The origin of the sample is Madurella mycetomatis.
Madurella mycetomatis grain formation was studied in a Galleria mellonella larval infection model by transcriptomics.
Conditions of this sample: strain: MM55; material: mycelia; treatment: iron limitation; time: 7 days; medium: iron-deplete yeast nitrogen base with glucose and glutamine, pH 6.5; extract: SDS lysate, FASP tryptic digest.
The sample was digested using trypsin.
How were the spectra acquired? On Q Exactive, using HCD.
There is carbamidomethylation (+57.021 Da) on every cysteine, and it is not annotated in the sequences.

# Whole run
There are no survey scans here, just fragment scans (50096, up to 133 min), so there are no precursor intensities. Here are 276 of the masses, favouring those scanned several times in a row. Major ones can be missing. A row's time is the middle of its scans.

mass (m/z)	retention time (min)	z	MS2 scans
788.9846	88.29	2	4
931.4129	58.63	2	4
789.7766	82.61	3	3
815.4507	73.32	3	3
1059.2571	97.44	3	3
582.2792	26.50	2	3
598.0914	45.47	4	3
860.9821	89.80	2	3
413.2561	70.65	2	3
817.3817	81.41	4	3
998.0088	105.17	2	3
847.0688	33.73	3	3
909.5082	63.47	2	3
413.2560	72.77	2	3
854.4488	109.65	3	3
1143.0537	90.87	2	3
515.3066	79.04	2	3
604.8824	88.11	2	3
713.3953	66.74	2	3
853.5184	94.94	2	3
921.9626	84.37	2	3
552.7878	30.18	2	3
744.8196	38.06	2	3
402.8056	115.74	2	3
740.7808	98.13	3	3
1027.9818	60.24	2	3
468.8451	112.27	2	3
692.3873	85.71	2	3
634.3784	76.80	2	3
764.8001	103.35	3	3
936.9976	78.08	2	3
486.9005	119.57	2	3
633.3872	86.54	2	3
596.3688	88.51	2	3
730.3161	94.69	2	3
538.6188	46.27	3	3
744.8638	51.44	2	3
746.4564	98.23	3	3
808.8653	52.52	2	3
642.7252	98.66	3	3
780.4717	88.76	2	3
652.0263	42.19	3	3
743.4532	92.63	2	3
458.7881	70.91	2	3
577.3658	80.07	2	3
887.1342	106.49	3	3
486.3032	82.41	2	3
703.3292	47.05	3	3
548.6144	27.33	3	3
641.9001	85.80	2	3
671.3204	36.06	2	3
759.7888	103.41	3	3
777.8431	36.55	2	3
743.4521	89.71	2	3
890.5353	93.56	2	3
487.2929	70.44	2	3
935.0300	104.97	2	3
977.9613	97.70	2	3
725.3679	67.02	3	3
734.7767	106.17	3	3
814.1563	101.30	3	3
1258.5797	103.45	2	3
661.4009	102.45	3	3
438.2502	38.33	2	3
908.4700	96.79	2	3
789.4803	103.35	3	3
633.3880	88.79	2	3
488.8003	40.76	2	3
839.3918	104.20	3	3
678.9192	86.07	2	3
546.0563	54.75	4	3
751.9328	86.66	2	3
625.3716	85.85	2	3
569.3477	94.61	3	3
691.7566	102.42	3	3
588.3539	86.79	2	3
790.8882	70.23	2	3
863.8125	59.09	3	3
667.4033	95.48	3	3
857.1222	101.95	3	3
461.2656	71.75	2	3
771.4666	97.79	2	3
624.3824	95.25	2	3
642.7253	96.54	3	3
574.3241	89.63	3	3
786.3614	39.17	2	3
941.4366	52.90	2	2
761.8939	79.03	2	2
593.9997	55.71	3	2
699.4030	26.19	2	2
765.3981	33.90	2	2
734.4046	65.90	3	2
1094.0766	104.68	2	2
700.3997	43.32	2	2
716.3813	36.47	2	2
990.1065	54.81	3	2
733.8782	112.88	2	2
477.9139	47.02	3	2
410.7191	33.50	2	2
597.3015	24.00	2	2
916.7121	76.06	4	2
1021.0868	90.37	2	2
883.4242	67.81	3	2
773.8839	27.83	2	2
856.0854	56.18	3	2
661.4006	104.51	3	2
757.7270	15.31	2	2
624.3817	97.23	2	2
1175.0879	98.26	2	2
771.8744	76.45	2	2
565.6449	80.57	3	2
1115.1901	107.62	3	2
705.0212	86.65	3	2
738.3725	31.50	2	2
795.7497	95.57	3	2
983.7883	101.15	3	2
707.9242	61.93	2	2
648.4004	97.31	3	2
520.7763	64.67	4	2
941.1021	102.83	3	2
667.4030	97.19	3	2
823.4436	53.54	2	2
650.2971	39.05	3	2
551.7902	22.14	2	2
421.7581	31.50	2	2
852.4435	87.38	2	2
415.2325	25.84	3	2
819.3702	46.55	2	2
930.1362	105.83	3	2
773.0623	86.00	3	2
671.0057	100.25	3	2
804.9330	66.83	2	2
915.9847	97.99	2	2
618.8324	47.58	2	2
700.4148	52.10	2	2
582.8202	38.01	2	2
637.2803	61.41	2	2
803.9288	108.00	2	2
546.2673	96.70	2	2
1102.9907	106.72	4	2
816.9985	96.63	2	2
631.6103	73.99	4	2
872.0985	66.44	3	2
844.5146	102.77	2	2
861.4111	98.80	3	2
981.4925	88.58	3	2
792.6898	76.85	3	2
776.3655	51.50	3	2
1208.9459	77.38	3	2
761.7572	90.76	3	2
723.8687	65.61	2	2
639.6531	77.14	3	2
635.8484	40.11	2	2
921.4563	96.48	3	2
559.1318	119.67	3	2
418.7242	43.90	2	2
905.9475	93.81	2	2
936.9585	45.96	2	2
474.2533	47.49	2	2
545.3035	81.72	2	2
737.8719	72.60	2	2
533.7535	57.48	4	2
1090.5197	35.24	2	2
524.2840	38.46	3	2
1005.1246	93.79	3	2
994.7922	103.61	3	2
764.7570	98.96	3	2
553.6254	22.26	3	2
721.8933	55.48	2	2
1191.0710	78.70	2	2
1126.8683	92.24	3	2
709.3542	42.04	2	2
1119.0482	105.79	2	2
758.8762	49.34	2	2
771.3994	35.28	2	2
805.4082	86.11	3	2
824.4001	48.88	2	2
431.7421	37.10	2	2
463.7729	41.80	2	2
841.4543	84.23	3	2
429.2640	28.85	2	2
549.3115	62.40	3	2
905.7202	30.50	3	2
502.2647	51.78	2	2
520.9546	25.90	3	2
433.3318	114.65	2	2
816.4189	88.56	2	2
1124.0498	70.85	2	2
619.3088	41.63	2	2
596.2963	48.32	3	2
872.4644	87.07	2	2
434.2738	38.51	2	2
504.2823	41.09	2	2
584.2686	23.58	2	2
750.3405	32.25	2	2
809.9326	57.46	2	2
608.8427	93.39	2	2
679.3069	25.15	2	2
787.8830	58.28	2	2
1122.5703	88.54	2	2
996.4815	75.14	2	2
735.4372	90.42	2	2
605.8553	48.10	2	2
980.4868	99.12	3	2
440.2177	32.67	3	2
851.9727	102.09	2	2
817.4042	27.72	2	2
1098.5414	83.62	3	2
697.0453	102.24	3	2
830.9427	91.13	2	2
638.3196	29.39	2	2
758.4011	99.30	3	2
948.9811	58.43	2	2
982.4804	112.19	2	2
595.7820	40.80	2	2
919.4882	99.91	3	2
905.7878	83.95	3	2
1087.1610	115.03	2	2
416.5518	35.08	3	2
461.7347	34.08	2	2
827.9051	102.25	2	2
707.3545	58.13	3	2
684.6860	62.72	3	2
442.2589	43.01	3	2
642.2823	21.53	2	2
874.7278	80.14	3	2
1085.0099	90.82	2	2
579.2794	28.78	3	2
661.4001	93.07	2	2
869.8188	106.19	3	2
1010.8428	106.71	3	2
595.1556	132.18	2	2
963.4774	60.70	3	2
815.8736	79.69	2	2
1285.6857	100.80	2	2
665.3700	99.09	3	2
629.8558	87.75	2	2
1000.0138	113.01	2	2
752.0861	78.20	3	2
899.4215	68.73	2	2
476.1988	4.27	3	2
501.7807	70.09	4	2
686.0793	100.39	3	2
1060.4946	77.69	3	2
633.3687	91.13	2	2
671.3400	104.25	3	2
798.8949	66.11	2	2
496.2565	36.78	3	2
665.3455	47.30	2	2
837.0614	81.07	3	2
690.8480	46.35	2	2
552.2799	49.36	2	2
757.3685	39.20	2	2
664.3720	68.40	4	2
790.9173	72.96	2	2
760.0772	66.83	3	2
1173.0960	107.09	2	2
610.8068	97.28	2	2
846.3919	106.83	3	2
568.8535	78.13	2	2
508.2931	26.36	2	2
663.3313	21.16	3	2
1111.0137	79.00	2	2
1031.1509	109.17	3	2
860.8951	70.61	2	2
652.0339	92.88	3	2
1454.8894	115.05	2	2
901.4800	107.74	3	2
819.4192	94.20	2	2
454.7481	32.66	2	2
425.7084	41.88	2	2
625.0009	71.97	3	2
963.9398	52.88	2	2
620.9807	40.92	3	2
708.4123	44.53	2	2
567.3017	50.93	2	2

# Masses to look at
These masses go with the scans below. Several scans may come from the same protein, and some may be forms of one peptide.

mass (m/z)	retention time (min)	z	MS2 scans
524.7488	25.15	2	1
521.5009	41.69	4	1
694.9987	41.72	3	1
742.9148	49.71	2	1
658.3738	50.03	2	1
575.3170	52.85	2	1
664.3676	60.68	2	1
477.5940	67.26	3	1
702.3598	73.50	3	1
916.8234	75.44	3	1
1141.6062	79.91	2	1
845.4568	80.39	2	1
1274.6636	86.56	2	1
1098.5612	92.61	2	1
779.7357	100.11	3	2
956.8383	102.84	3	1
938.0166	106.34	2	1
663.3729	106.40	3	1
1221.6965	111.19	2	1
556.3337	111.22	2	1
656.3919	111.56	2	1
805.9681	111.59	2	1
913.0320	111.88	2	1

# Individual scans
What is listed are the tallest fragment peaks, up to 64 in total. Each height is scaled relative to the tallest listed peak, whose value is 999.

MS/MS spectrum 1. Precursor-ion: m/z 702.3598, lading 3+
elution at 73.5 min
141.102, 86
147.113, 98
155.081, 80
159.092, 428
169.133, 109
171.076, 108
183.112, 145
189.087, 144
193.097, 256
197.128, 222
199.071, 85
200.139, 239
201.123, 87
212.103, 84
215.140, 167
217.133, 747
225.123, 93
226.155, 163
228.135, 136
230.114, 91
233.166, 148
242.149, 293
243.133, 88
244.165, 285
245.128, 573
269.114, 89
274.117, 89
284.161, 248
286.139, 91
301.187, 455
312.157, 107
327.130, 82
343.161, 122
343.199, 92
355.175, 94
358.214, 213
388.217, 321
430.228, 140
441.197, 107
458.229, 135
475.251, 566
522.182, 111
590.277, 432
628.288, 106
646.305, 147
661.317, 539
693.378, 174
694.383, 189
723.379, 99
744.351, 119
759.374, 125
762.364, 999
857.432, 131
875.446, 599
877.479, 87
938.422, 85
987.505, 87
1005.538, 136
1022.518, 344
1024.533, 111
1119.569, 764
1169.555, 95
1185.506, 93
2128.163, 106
Peptide: STLQTDINLPFITADSSGPK (confidence 90%)
From: Iron-sulfur cluster biogenesis chaperone, mitochondrial (MMYC01_204400, A0A175WA11)
Peak labels: y1 (147.113), internal GP (155.081), b2-H2O (171.076), b2 (189.087), internal TL-H2O (197.128), internal IN-CO (200.139), internal QT-H2O (212.103), internal TL (215.140), internal PF-CO (217.133), y2-H2O (226.155), internal IN (228.135), internal QT (230.114), internal LQ (242.149), y2 (244.165), internal PF (245.128), b3-H2O (284.161), y3 (301.187), internal DIN (343.161), internal TLQ (343.199), internal LPF (358.214), y4 (388.217), b4 (430.228), y5-NH3 (458.229), y5 (475.251), y6 (590.277), b6-H2O (628.288), b6 (646.305), y7 (661.317), y8-H2O (744.351), y8 (762.364), y9-H2O (857.432), y9 (875.446), y10 (1022.518), y11 (1119.569)

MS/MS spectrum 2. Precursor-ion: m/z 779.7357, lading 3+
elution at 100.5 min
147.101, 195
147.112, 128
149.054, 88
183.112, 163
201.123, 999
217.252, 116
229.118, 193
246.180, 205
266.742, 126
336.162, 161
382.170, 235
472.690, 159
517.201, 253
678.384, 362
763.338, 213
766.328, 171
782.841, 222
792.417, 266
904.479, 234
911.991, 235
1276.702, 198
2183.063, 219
Peptide: DLGGGTFDISVLEIQNGVFEVK (confidence 90%)
From: Iron-sulfur cluster biogenesis chaperone, mitochondrial (MMYC01_204400, A0A175WA11)
Peak labels: y1 (147.112), a2 (201.123), b2 (229.118), y2 (246.180), b5-H2O (382.170), y6 (678.384), b8 (763.338), y7 (792.417)

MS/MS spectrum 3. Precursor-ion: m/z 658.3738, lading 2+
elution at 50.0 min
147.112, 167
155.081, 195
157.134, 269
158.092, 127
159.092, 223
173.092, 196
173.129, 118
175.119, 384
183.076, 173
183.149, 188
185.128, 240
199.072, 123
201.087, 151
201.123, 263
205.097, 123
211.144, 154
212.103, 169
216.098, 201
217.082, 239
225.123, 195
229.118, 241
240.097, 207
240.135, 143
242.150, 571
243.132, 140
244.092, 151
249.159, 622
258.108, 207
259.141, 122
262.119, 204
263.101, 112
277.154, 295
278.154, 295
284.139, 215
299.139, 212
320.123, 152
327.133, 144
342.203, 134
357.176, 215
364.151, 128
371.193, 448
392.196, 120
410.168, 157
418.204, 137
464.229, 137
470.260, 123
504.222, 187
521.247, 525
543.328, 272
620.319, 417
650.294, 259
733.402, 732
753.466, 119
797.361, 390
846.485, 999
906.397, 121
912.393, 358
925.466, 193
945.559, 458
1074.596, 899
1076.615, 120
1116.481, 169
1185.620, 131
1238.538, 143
Peptide: IQEVILVGGMTR (confidence 99%)
From: Iron-sulfur cluster biogenesis chaperone, mitochondrial (MMYC01_204400, A0A175WA11)
Peak labels: y1-NH3 (158.092), y1 (175.119), internal EV-CO (201.123), b2-NH3 (225.123), internal EV (229.118), internal QE-H2O (240.097), b2 (242.150), internal QE (258.108), y2-NH3 (259.141), internal EVI (342.203), internal QEV (357.176), b3 (371.193), y4 (464.229), b4 (470.260), y5-NH3 (504.222), y5 (521.247), y6 (620.319), y7 (733.402), y8 (846.485), y9 (945.559), y10 (1074.596), y11-NH3 (1185.620)

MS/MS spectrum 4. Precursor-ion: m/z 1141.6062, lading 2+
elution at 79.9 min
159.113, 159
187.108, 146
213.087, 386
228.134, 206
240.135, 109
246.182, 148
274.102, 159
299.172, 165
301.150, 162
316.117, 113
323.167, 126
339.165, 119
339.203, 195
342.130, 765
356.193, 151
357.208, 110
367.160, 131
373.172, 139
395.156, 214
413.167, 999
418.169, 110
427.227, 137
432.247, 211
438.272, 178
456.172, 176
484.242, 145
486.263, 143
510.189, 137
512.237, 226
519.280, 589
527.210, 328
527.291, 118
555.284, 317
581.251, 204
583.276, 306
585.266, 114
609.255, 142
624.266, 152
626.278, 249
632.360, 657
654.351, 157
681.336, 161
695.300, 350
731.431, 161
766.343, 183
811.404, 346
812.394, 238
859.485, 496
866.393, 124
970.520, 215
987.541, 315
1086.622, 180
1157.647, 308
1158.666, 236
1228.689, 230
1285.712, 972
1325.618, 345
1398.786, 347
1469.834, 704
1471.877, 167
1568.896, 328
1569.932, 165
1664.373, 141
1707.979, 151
Peptide: SVNPDEAVAIGAAVQGAVLSGEVK picked at isotope +1 (confidence 99%)
From: Iron-sulfur cluster biogenesis chaperone, mitochondrial (MMYC01_204400, A0A175WA11)
Peak labels: a2 (159.113), b2 (187.108), internal PD (213.087), internal VQ (228.134), y2 (246.182), internal SGE (274.102), internal AVQ (299.172), b3 (301.150), internal PDE (342.130), internal AVQG (356.193), y3-H2O (357.208), internal SGEV (373.172), internal PDEA (413.167), y4 (432.247), internal NPDE (456.172), internal PDEAV (512.237), y5 (519.280), internal PDEAVA (583.276), b6-H2O (624.266), y6 (632.360), b7-H2O (695.300), y7 (731.431), y9 (859.485), b9-NH3 (866.393), y10-NH3 (970.520), y10 (987.541), y11 (1086.622), y12 (1157.647), y13 (1228.689), y14 (1285.712), y15 (1398.786), y16 (1469.834), y17 (1568.896)

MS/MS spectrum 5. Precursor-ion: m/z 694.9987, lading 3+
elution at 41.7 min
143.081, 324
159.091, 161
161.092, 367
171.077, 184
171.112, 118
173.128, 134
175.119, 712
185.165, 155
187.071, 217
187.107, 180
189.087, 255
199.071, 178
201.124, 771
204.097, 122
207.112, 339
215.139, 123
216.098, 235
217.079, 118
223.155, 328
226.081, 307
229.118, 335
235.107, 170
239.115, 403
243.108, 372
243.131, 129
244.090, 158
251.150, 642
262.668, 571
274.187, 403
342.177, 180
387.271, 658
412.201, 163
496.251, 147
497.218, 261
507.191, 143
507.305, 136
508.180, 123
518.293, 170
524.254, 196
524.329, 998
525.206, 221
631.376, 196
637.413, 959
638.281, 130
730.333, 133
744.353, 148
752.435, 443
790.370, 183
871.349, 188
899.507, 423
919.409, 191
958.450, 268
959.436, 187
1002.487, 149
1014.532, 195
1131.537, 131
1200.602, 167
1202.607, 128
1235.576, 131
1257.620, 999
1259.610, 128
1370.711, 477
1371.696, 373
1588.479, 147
Peptide: STNGDTHLGGEDFDIHLVR (confidence 99%)
From: Iron-sulfur cluster biogenesis chaperone, mitochondrial (MMYC01_204400, A0A175WA11)
Peak labels: a2 (161.092), b2-H2O (171.077), internal LG (171.112), y1 (175.119), internal GE (187.071), b2 (189.087), internal DT-H2O (199.071), internal DI-CO (201.124), internal TN (216.098), internal DT (217.079), internal HL-CO (223.155), internal GGE-H2O (226.081), internal DI (229.118), internal TH (239.115), internal GGE (244.090), internal HL (251.150), y4++ (262.668), y2 (274.187), y3 (387.271), y4-NH3 (507.305), y4 (524.329), y5 (637.413), y6 (752.435), y7 (899.507), y8 (1014.532), y10 (1200.602), y11 (1257.620), y12 (1370.711)

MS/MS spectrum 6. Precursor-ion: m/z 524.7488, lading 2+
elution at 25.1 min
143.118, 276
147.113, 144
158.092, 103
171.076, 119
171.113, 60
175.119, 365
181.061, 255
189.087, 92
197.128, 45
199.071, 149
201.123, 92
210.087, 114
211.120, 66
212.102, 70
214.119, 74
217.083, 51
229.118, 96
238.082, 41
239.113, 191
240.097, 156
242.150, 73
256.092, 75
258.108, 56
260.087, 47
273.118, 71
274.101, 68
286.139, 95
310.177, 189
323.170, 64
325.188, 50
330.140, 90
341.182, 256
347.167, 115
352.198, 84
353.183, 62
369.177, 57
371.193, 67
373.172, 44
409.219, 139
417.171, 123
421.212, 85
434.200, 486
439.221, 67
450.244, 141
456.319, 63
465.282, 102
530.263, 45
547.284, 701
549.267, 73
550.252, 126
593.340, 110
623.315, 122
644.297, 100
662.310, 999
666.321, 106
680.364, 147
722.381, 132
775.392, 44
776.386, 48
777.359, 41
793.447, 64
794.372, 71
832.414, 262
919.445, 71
Peptide: ESGIDLSGDR (confidence 99%)
From: Iron-sulfur cluster biogenesis chaperone, mitochondrial (MMYC01_204400, A0A175WA11)
Peak labels: internal GI-CO (143.118), y1-NH3 (158.092), internal GI (171.113), y1 (175.119), a2 (189.087), b2-H2O (199.071), internal LS (201.123), b2 (217.083), internal ID (229.118), b3-H2O (256.092), internal SGD (260.087), y2-NH3 (273.118), b3 (274.101), internal GID (286.139), y3-NH3 (330.140), y3 (347.167), b4-H2O (369.177), internal SGID (373.172), y4-NH3 (417.171), y4 (434.200), y5-NH3 (530.263), y5 (547.284), y6-H2O (644.297), y6 (662.310), y7 (775.392), y8 (832.414), y9 (919.445)

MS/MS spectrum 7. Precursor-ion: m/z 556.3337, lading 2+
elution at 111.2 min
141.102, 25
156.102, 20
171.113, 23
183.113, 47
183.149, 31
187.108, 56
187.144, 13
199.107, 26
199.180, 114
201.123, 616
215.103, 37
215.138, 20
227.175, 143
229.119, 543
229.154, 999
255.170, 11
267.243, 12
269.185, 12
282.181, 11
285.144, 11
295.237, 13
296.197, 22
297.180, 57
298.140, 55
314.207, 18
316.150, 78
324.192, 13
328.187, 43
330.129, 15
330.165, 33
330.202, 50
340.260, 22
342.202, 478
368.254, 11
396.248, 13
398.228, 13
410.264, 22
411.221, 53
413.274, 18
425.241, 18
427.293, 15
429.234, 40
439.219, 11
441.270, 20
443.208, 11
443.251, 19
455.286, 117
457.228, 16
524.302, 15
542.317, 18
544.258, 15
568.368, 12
Peptide: DLLLLDVTPL (confidence 98%)
From: Iron-sulfur cluster biogenesis chaperone, mitochondrial (MMYC01_204400, A0A175WA11)
Peak labels: internal TP-CO (171.113), internal DV-CO (187.108), internal TP (199.107), internal LL-CO (199.180), a2 (201.123), internal DV (215.103), internal LL (227.175), b2 (229.119), y2 (229.154), internal DVT-H2O (298.140), a3 (314.207), internal DVT (316.150), b3-H2O (324.192), internal LDV (328.187), y3 (330.202), internal LLL (340.260), b3 (342.202), a4 (427.293), internal LDVT (429.234), internal LLDV (441.270), b4 (455.286), b5 (568.368)

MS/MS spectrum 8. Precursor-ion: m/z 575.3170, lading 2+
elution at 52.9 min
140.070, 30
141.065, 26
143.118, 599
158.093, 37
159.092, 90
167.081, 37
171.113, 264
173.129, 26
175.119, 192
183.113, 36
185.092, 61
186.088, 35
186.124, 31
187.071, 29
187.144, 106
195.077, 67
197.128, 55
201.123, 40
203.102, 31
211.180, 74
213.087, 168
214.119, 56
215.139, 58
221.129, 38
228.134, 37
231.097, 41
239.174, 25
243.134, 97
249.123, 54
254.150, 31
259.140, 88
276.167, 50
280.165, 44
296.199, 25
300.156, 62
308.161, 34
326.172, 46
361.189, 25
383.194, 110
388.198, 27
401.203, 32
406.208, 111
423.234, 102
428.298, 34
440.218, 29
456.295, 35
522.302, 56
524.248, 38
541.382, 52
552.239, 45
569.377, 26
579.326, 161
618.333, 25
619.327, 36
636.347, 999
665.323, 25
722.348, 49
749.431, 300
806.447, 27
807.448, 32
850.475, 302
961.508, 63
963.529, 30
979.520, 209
Peptide: GIETLGGVFTR (confidence 99%)
From: Iron-sulfur cluster biogenesis chaperone, mitochondrial (MMYC01_204400, A0A175WA11)
Peak labels: a2 (143.118), y1-NH3 (158.093), b2 (171.113), y1 (175.119), internal TL-CO (187.144), internal TL-H2O (197.128), internal ET-CO (203.102), internal ET-H2O (213.087), internal GGV (214.119), internal TL (215.139), internal FT-CO (221.129), internal LGG (228.134), internal ET (231.097), internal IE (243.134), internal FT (249.123), y2-NH3 (259.140), y2 (276.167), b3 (300.156), internal GGVF (361.189), b4-H2O (383.194), b4 (401.203), y3-NH3 (406.208), y3 (423.234), y4 (522.302), y5 (579.326), y6-H2O (618.333), y6 (636.347), y7 (749.431), y8 (850.475), y9-H2O (961.508), y9 (979.520)

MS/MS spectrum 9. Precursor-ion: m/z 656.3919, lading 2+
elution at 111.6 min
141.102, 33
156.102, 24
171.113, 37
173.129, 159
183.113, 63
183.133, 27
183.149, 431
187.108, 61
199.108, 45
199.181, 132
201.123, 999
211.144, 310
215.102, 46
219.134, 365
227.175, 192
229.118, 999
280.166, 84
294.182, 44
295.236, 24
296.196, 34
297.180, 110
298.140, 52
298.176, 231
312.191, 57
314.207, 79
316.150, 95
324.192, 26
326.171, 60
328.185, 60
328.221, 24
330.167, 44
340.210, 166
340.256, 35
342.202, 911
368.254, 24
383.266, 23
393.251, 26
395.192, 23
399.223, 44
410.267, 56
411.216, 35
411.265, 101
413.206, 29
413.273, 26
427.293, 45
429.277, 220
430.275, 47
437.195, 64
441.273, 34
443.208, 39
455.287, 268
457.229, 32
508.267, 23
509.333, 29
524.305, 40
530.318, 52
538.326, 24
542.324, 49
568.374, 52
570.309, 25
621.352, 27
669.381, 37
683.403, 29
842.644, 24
Compared with scan 7, the neutral mass is about 200.12 Da heavier. Recurring here: that scan's b2, b3, b4 and b5. Shifted by that mass: that scan's y3 to 530.318 (y5 here).
Peptide: DLLLLDVTPLSL (confidence 99%)
From: Iron-sulfur cluster biogenesis chaperone, mitochondrial (MMYC01_204400, A0A175WA11)
Peak labels: internal TP-CO (171.113), internal PL-CO (183.149), internal DV-CO (187.108), internal TP (199.108), internal LL-CO (199.181), a2 (201.123), internal PL (211.144), internal DV (215.102), y2 (219.134), internal LL (227.175), b2 (229.118), internal VTP-H2O (280.166), internal TPL-H2O (294.182), internal DVT-H2O (298.140), internal VTP (298.176), internal TPL (312.191), a3 (314.207), internal DVT (316.150), b3-H2O (324.192), internal LDV (328.185), b3 (342.202), internal TPLS (399.223), y4-H2O (411.265), internal DVTP (413.206), a4 (427.293), internal LLDV (441.273), b4 (455.287), y5 (530.318), b5 (568.374), b6 (683.403)

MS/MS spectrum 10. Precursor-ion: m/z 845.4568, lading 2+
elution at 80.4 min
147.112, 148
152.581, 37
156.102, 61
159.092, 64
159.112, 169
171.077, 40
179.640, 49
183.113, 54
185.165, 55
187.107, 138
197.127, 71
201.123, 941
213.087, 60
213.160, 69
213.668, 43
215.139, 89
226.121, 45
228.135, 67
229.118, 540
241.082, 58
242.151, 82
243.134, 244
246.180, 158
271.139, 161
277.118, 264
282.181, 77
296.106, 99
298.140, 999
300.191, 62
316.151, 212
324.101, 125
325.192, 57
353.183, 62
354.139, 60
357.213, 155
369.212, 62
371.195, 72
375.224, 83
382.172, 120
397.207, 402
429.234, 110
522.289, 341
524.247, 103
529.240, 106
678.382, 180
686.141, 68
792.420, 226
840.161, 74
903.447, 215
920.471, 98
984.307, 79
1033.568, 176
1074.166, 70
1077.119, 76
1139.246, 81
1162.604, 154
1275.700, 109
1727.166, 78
Against scan 2, the neutral mass is about 647.29 Da lighter. The peaks in common include that scan's b2, y1, y2, y6 and y7.
Peptide: DISVLEIQNGVFEVK (confidence 99%)
From: Iron-sulfur cluster biogenesis chaperone, mitochondrial (MMYC01_204400, A0A175WA11)
Peak labels: y1 (147.112), internal SV-CO (159.112), internal VL-CO (185.165), internal SV (187.107), a2 (201.123), internal VL (213.160), internal LE-CO (215.139), b2 (229.118), internal IQ (242.151), internal LE (243.134), y2 (246.180), internal NGV (271.139), internal FE (277.118), internal ISV-H2O (282.181), b3-H2O (298.140), internal ISV (300.191), b3 (316.151), y3-H2O (357.213), y3 (375.224), b4-H2O (397.207), internal SVLE (429.234), y4 (522.289), y6 (678.382), y7 (792.420), y8-NH3 (903.447), y8 (920.471), y9 (1033.568), y10 (1162.604), y11 (1275.700)

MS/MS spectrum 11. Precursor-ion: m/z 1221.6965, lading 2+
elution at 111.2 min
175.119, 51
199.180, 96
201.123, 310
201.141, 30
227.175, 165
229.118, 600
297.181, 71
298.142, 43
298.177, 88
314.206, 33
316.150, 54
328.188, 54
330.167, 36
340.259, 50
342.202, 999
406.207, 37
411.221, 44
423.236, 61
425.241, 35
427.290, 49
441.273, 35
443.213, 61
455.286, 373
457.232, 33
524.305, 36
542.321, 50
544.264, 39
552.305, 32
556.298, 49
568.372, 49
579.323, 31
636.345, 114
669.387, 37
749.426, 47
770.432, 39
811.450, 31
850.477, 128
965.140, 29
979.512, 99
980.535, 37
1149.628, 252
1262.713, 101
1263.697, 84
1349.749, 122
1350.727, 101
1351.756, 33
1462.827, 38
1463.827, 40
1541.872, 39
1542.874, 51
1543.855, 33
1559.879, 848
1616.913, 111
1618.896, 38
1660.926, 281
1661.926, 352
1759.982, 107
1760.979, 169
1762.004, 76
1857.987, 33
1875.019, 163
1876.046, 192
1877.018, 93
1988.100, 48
Against scan 9, this peptide measures about 1130.61 Da heavier. The peaks in common include that scan's b2, b3, b4 and b5. Moved by the same mass: that scan's y2 to 1349.749 (y13 here), y5 to 1660.926 (y16 here).
Peptide: DLLLLDVTPLSLGIETLGGVFTR (confidence 99%)
From: Iron-sulfur cluster biogenesis chaperone, mitochondrial (MMYC01_204400, A0A175WA11)
Peak labels: y1 (175.119), internal LL-CO (199.180), a2 (201.123), internal LL (227.175), b2 (229.118), internal DVT-H2O (298.142), internal VTP (298.177), a3 (314.206), internal DVT (316.150), internal LDV (328.188), internal LLL (340.259), b3 (342.202), y3-NH3 (406.207), y3 (423.236), a4 (427.290), internal LLDV (441.273), b4 (455.286), b5 (568.372), y5 (579.323), y6 (636.345), y7 (749.426), y8 (850.477), y9 (979.512), y11 (1149.628), y12 (1262.713), y13 (1349.749), y14 (1462.827), y14 13C (1463.827), y15-H2O (1541.872), y15-H2O 13C (1542.874), y15 (1559.879), y16 (1660.926), y16 13C (1661.926), y17 (1759.982), y17 13C (1760.979), y18-NH3 (1857.987), y18 (1875.019), y19 (1988.100)

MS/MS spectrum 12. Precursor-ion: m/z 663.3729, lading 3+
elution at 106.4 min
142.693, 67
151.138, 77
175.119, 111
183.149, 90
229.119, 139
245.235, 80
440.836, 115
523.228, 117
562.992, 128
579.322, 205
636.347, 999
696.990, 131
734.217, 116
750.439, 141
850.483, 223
Relative to scan 11, the neutral mass is about 454.28 Da lighter. Recurring here: scan 11's y1, y5, y6 and y8.
Peptide: LDVTPLSLGIETLGGVFTR (confidence 90%)
From: Iron-sulfur cluster biogenesis chaperone, mitochondrial (MMYC01_204400, A0A175WA11)
Peak labels: y1 (175.119), b2 (229.119), y5 (579.322), y6 (636.347), y8 (850.483)

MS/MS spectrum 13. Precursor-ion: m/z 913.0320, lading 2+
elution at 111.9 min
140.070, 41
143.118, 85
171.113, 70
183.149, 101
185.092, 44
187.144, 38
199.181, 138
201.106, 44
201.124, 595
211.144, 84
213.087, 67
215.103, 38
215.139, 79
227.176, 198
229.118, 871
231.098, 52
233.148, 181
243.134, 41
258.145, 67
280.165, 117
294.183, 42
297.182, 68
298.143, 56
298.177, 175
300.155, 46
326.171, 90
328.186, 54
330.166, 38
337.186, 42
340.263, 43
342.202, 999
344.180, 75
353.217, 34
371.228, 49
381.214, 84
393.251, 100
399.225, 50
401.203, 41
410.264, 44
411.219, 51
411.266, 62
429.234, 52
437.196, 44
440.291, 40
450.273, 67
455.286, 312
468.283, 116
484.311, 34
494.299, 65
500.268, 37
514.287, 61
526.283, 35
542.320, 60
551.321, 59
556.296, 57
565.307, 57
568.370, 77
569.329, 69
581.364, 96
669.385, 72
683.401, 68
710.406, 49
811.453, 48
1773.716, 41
Compared with scan 9, the neutral mass is about 513.28 Da heavier. The peaks in common include that scan's b2, b3, b4, b5 and b6.
Peptide: DLLLLDVTPLSLGIETL (confidence 85%)
From: Iron-sulfur cluster biogenesis chaperone, mitochondrial (MMYC01_204400, A0A175WA11)
Peak labels: internal LG-CO (143.118), internal LG (171.113), internal PL-CO (183.149), internal LL-CO (199.181), a2 (201.124), internal PL (211.144), internal ET-H2O (213.087), internal DV (215.103), y2-H2O (215.139), internal LL (227.176), b2 (229.118), internal ET (231.098), y2 (233.148), internal IE (243.134), internal SLG (258.145), internal VTP-H2O (280.165), internal VTP (298.177), internal GIE (300.155), internal LDV (328.186), b3 (342.202), y3-H2O (344.180), internal LSLG (371.228), internal TPLS (399.225), internal GIET (401.203), internal LDVT (429.234), b4 (455.286), internal PLSLG (468.283), y5-H2O (514.287), b5 (568.370), internal PLSLGI (581.364), b6 (683.401)

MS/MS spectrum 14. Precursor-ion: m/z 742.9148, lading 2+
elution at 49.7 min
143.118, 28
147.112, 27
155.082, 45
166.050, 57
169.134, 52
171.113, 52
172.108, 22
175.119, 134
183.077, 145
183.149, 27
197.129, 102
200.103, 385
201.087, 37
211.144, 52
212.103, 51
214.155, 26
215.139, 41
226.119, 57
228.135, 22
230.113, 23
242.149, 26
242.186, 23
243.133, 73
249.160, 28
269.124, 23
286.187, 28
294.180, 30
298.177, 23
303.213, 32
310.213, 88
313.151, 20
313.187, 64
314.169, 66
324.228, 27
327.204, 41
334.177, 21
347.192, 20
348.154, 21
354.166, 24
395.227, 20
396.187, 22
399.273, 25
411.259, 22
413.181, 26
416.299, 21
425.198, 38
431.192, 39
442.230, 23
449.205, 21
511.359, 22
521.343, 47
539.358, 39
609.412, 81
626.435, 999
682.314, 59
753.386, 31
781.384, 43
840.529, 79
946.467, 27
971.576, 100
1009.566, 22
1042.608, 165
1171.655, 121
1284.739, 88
Peptide: AQLEAMVDPLIKR picked at isotope +1 (confidence 90%)
From: Iron-sulfur cluster biogenesis chaperone, mitochondrial (MMYC01_204400, A0A175WA11)
Peak labels: a2 (172.108), y1 (175.119), b2-NH3 (183.077), internal PL-CO (183.149), b2 (200.103), internal EA (201.087), internal PL (211.144), internal QL-CO (214.155), internal LE-CO (215.139), internal QL (242.149), internal IK (242.186), internal LE (243.133), y2-NH3 (286.187), y2 (303.213), b3 (313.187), internal LEA (314.169), internal PLI (324.228), y3-NH3 (399.273), y3 (416.299), b4 (442.230), y5-NH3 (609.412), y5 (626.435), y7 (840.529), y8 (971.576), y9 (1042.608), y10 (1171.655), y11 (1284.739)

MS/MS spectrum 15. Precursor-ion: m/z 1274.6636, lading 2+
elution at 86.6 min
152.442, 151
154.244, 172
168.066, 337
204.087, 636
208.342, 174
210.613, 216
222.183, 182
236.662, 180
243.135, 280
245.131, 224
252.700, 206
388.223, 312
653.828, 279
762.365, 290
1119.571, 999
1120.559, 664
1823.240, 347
Peptide: IELSSTLQTDINLPFITADSSGPK picked at isotope +1 (confidence 60%)
From: Iron-sulfur cluster biogenesis chaperone, mitochondrial (MMYC01_204400, A0A175WA11), if the peptide is right
Peak labels: b2 (243.135), y4 (388.223), y8 (762.365), y11 (1119.571)

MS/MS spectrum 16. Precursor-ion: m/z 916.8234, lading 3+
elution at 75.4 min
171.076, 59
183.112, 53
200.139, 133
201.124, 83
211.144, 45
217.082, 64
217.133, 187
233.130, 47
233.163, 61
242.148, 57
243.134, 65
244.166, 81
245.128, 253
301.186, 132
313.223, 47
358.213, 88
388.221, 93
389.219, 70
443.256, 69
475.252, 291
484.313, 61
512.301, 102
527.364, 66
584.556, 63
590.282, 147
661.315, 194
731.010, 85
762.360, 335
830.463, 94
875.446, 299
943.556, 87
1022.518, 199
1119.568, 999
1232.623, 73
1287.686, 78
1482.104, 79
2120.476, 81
Peptide: AKIELSSTLQTDINLPFITADSSGPK picked at isotope +2 (confidence 98%)
From: Iron-sulfur cluster biogenesis chaperone, mitochondrial (MMYC01_204400, A0A175WA11)
Peak labels: b2-NH3 (183.112), b2 (200.139), internal LS (201.124), internal LP (211.144), internal TD (217.082), internal PF-CO (217.133), internal LQ (242.148), internal IE (243.134), y2 (244.166), internal PF (245.128), y3 (301.186), b3 (313.223), internal LPF (358.213), y4 (388.221), y5 (475.252), internal KIEL (484.313), y6 (590.282), y7 (661.315), y8 (762.360), b8 (830.463), y9 (875.446), b9 (943.556), y10 (1022.518), y11 (1119.568), b12 (1287.686)

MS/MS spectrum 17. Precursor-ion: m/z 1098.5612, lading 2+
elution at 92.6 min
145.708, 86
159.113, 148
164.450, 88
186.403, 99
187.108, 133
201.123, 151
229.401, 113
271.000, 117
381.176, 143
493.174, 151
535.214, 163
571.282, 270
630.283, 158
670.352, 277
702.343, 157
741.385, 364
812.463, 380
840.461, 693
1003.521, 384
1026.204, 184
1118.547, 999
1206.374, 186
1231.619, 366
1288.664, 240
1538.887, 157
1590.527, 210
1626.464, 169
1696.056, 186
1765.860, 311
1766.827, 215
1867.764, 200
Peptide: EADRVVAVYDLGGGTFDISVL (confidence 90%)
From: Iron-sulfur cluster biogenesis chaperone, mitochondrial (MMYC01_204400, A0A175WA11)
Peak labels: internal SV-CO (159.113), internal SV (187.108), internal IS (201.123), b5 (571.282), b6 (670.352), b7 (741.385), a8 (812.463), b8 (840.461), b9 (1003.521), b10 (1118.547), b11 (1231.619), b12 (1288.664), b17 (1765.860)

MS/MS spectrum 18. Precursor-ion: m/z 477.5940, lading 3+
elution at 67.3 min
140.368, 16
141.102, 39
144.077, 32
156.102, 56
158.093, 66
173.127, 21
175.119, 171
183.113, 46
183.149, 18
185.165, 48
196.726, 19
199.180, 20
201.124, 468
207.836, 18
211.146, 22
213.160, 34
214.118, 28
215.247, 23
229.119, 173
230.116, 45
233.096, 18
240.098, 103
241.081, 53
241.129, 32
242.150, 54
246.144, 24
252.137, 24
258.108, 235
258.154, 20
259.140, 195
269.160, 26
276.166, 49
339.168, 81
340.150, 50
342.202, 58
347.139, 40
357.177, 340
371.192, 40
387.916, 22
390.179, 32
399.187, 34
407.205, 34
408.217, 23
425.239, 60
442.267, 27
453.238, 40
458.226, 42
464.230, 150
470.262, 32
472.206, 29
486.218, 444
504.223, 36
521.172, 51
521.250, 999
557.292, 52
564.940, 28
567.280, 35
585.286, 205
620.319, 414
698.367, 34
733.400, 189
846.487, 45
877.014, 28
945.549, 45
Relative to scan 3, this peptide measures about 115.03 Da heavier. The peaks in common include that scan's y1, y4, y5, y6, y7, y8 and y9. Moved by the same mass: scan 3's b2 to 357.177 (b3 here), b3 to 486.218 (b4 here), b4 to 585.286 (b5 here).
Peptide: DIQEVILVGGMTR (confidence 99%)
From: Iron-sulfur cluster biogenesis chaperone, mitochondrial (MMYC01_204400, A0A175WA11)
Peak labels: y1-NH3 (158.093), y1 (175.119), internal VI-CO (185.165), a2 (201.124), internal VI (213.160), internal VGG (214.118), b2 (229.119), internal MT (233.096), internal QE-H2O (240.098), internal IQ (242.150), internal QE (258.108), y2-H2O (258.154), y2-NH3 (259.140), y2 (276.166), b3-H2O (339.168), b3-NH3 (340.150), internal EVI (342.202), internal GGMT (347.139), b3 (357.177), internal IQE (371.192), y3-NH3 (390.179), y3 (407.205), a4 (458.226), y4 (464.230), internal IQEV (470.262), b4 (486.218), y5-NH3 (504.223), y5 (521.250), a5 (557.292), b5-H2O (567.280), b5 (585.286), y6 (620.319), b6 (698.367), y7 (733.400), y8 (846.487), y9 (945.549)

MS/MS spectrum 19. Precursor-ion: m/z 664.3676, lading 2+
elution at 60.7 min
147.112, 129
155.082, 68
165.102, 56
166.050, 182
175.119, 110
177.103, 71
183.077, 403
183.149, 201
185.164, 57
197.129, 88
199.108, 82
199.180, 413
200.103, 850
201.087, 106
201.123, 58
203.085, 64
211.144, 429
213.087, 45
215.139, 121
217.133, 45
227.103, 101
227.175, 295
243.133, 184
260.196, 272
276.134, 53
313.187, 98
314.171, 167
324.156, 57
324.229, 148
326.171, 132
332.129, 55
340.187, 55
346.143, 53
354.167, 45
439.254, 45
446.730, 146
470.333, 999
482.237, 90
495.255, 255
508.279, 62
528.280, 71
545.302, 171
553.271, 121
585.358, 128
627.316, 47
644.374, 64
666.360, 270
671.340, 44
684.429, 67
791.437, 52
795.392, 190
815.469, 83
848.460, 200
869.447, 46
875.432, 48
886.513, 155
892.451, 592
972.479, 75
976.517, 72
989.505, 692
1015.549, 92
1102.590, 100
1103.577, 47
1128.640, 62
Peptide: AQLEAMVDPLIK (confidence 99%)
From: Iron-sulfur cluster biogenesis chaperone, mitochondrial (MMYC01_204400, A0A175WA11)
Peak labels: y1 (147.112), b2-NH3 (183.077), b2 (200.103), y2 (260.196), b3 (313.187), internal LEA (314.171), internal PLI (324.229), internal DPL (326.171), internal EAM (332.129), internal MVD (346.143), internal DPLI (439.254), y4 (470.333), b5-H2O (495.255), y9++ (508.279), y5 (585.358), y6 (684.429), y7 (815.469), y8 (886.513), y9 (1015.549), y10 (1128.640)

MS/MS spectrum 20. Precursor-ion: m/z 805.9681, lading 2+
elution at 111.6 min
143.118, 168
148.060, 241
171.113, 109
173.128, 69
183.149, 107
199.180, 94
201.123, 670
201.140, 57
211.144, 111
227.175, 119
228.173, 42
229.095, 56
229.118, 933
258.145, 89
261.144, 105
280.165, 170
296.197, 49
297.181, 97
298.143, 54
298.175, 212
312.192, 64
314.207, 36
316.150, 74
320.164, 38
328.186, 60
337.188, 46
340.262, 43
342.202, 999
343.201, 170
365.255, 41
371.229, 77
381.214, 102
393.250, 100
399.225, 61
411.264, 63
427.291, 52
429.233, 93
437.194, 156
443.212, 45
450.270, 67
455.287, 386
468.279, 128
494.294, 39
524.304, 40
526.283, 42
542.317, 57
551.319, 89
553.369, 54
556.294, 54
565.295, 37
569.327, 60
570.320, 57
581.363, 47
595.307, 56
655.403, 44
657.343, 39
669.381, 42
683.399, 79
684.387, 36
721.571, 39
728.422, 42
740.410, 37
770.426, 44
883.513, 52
Against scan 13, the neutral mass is about 214.13 Da lighter. The peaks in common include that scan's b2, b3, b4 and b6.
Peptide: DLLLLDVTPLSLGIE (confidence 99%)
From: Iron-sulfur cluster biogenesis chaperone, mitochondrial (MMYC01_204400, A0A175WA11)
Peak labels: internal LG-CO (143.118), y1 (148.060), internal LG (171.113), internal PL-CO (183.149), internal LL-CO (199.180), a2 (201.123), internal PL (211.144), internal LL (227.175), b2 (229.118), internal SLG (258.145), y2 (261.144), internal VTP-H2O (280.165), internal VTP (298.175), internal TPL (312.192), a3 (314.207), internal DVT (316.150), internal LDV (328.186), internal LLL (340.262), b3 (342.202), internal LSLG (371.229), internal TPLS (399.225), a4 (427.291), internal LDVT (429.233), b4 (455.287), internal PLSLG (468.279), internal PLSLGI (581.363), a6 (655.403), b6 (683.399), y7 (728.422), b8 (883.513)

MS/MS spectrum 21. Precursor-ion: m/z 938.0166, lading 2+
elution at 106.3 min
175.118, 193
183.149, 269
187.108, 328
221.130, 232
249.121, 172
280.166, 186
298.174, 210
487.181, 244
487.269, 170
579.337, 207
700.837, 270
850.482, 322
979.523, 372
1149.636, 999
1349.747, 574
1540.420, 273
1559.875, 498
Compared with scan 11, this peptide measures about 567.36 Da lighter. Recurring here: that scan's y1, y8, y9, y11, y13 and y15.
Peptide: DVTPLSLGIETLGGVFTR (confidence 90%)
From: Iron-sulfur cluster biogenesis chaperone, mitochondrial (MMYC01_204400, A0A175WA11)
Peak labels: y1 (175.118), a2 (187.108), internal VTP-H2O (280.166), internal VTP (298.174), y8 (850.482), y9 (979.523), y11 (1149.636), y13 (1349.747), y15 (1559.875)

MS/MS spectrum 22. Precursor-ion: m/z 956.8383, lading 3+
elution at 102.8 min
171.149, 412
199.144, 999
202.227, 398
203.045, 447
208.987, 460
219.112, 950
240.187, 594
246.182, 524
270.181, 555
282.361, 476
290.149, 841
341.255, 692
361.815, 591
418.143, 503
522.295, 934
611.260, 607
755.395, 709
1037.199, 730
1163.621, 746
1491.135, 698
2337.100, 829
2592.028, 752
Peptide: VVAVYDLGGGTFDISVLEIQNGVFEVK (confidence 60%)
From: Iron-sulfur cluster biogenesis chaperone, mitochondrial (MMYC01_204400, A0A175WA11), if the peptide is right
Peak labels: a2 (171.149), b2 (199.144), y2 (246.182), b3 (270.181), y4 (522.295)

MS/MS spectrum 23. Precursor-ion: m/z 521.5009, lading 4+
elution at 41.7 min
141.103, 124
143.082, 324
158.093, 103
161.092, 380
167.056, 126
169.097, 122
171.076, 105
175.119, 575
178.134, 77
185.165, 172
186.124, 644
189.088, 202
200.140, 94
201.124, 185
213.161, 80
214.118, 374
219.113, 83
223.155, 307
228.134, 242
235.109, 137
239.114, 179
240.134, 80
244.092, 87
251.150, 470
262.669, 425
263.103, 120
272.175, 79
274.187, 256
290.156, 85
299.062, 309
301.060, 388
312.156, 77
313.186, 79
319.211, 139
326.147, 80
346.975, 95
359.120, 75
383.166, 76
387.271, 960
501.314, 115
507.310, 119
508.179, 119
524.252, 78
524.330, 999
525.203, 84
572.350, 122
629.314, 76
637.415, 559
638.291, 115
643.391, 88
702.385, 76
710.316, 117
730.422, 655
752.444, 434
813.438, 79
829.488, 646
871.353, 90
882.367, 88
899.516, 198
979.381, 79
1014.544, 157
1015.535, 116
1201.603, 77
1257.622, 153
Same neutral mass as scan 5, in a different charge state and at about the same time. Recurring here: scan 5's y3, y4, y4++, y5, y6, y7, y8 and y11.
Peptide: STNGDTHLGGEDFDIHLVR (confidence 99%)
From: Iron-sulfur cluster biogenesis chaperone, mitochondrial (MMYC01_204400, A0A175WA11)
Peak labels: y1-NH3 (158.093), a2 (161.092), b2-H2O (171.076), y1 (175.119), internal LV-CO (185.165), b2 (189.088), internal LV (213.161), internal HL-CO (223.155), internal LGG (228.134), internal DF-CO (235.109), internal TH (239.114), internal GGE (244.092), internal HL (251.150), y4++ (262.669), internal DF (263.103), y2 (274.187), y5++ (319.211), internal GGED (359.120), y3 (387.271), y4 (524.330), y11++ (629.314), y5 (637.415), y6 (752.444), y7 (899.516), y8 (1014.544), y11 (1257.622)

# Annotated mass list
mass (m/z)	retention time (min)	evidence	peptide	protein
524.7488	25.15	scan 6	ESGIDLSGDR	Iron-sulfur cluster biogenesis chaperone, mitochondrial (A0A175WA11)
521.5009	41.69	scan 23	STNGDTHLGGEDFDIHLVR	Iron-sulfur cluster biogenesis chaperone, mitochondrial (A0A175WA11)
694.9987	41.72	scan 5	STNGDTHLGGEDFDIHLVR	Iron-sulfur cluster biogenesis chaperone, mitochondrial (A0A175WA11)
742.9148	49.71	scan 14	AQLEAMVDPLIKR picked at isotope +1	Iron-sulfur cluster biogenesis chaperone, mitochondrial (A0A175WA11)
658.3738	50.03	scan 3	IQEVILVGGMTR	Iron-sulfur cluster biogenesis chaperone, mitochondrial (A0A175WA11)
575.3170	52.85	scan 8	GIETLGGVFTR	Iron-sulfur cluster biogenesis chaperone, mitochondrial (A0A175WA11)
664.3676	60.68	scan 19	AQLEAMVDPLIK	Iron-sulfur cluster biogenesis chaperone, mitochondrial (A0A175WA11)
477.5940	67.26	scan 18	DIQEVILVGGMTR	Iron-sulfur cluster biogenesis chaperone, mitochondrial (A0A175WA11)
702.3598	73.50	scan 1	STLQTDINLPFITADSSGPK	Iron-sulfur cluster biogenesis chaperone, mitochondrial (A0A175WA11)
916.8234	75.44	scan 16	AKIELSSTLQTDINLPFITADSSGPK picked at isotope +2	Iron-sulfur cluster biogenesis chaperone, mitochondrial (A0A175WA11)
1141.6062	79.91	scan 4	SVNPDEAVAIGAAVQGAVLSGEVK picked at isotope +1	Iron-sulfur cluster biogenesis chaperone, mitochondrial (A0A175WA11)
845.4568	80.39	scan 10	DISVLEIQNGVFEVK	Iron-sulfur cluster biogenesis chaperone, mitochondrial (A0A175WA11)
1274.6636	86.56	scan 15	IELSSTLQTDINLPFITADSSGPK picked at isotope +1 (uncertain)	Iron-sulfur cluster biogenesis chaperone, mitochondrial (A0A175WA11), if the peptide is right
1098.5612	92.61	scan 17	EADRVVAVYDLGGGTFDISVL	Iron-sulfur cluster biogenesis chaperone, mitochondrial (A0A175WA11)
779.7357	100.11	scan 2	DLGGGTFDISVLEIQNGVFEVK	Iron-sulfur cluster biogenesis chaperone, mitochondrial (A0A175WA11)
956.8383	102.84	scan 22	VVAVYDLGGGTFDISVLEIQNGVFEVK (uncertain)	Iron-sulfur cluster biogenesis chaperone, mitochondrial (A0A175WA11), if the peptide is right
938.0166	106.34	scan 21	DVTPLSLGIETLGGVFTR	Iron-sulfur cluster biogenesis chaperone, mitochondrial (A0A175WA11)
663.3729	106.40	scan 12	LDVTPLSLGIETLGGVFTR	Iron-sulfur cluster biogenesis chaperone, mitochondrial (A0A175WA11)
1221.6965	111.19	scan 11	DLLLLDVTPLSLGIETLGGVFTR	Iron-sulfur cluster biogenesis chaperone, mitochondrial (A0A175WA11)
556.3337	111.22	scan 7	DLLLLDVTPL	Iron-sulfur cluster biogenesis chaperone, mitochondrial (A0A175WA11)
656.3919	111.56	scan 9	DLLLLDVTPLSL	Iron-sulfur cluster biogenesis chaperone, mitochondrial (A0A175WA11)
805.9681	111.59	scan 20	DLLLLDVTPLSLGIE	Iron-sulfur cluster biogenesis chaperone, mitochondrial (A0A175WA11)
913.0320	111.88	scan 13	DLLLLDVTPLSLGIETL	Iron-sulfur cluster biogenesis chaperone, mitochondrial (A0A175WA11)

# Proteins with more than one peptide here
- Scans 1, 2, 3, 4, 5, 6, 7, 8, 9, 10, 11, 12, 13, 14, 16, 17, 18, 19, 20, 21 and 23: 20 peptides of Iron-sulfur cluster biogenesis chaperone, mitochondrial (MMYC01_204400, A0A175WA11). These scans cover residues 226-275, 284-293, 306-331, 340-352, 370-382 and 401-447 of its 670 residues. Scans 15 and 22 may belong here too.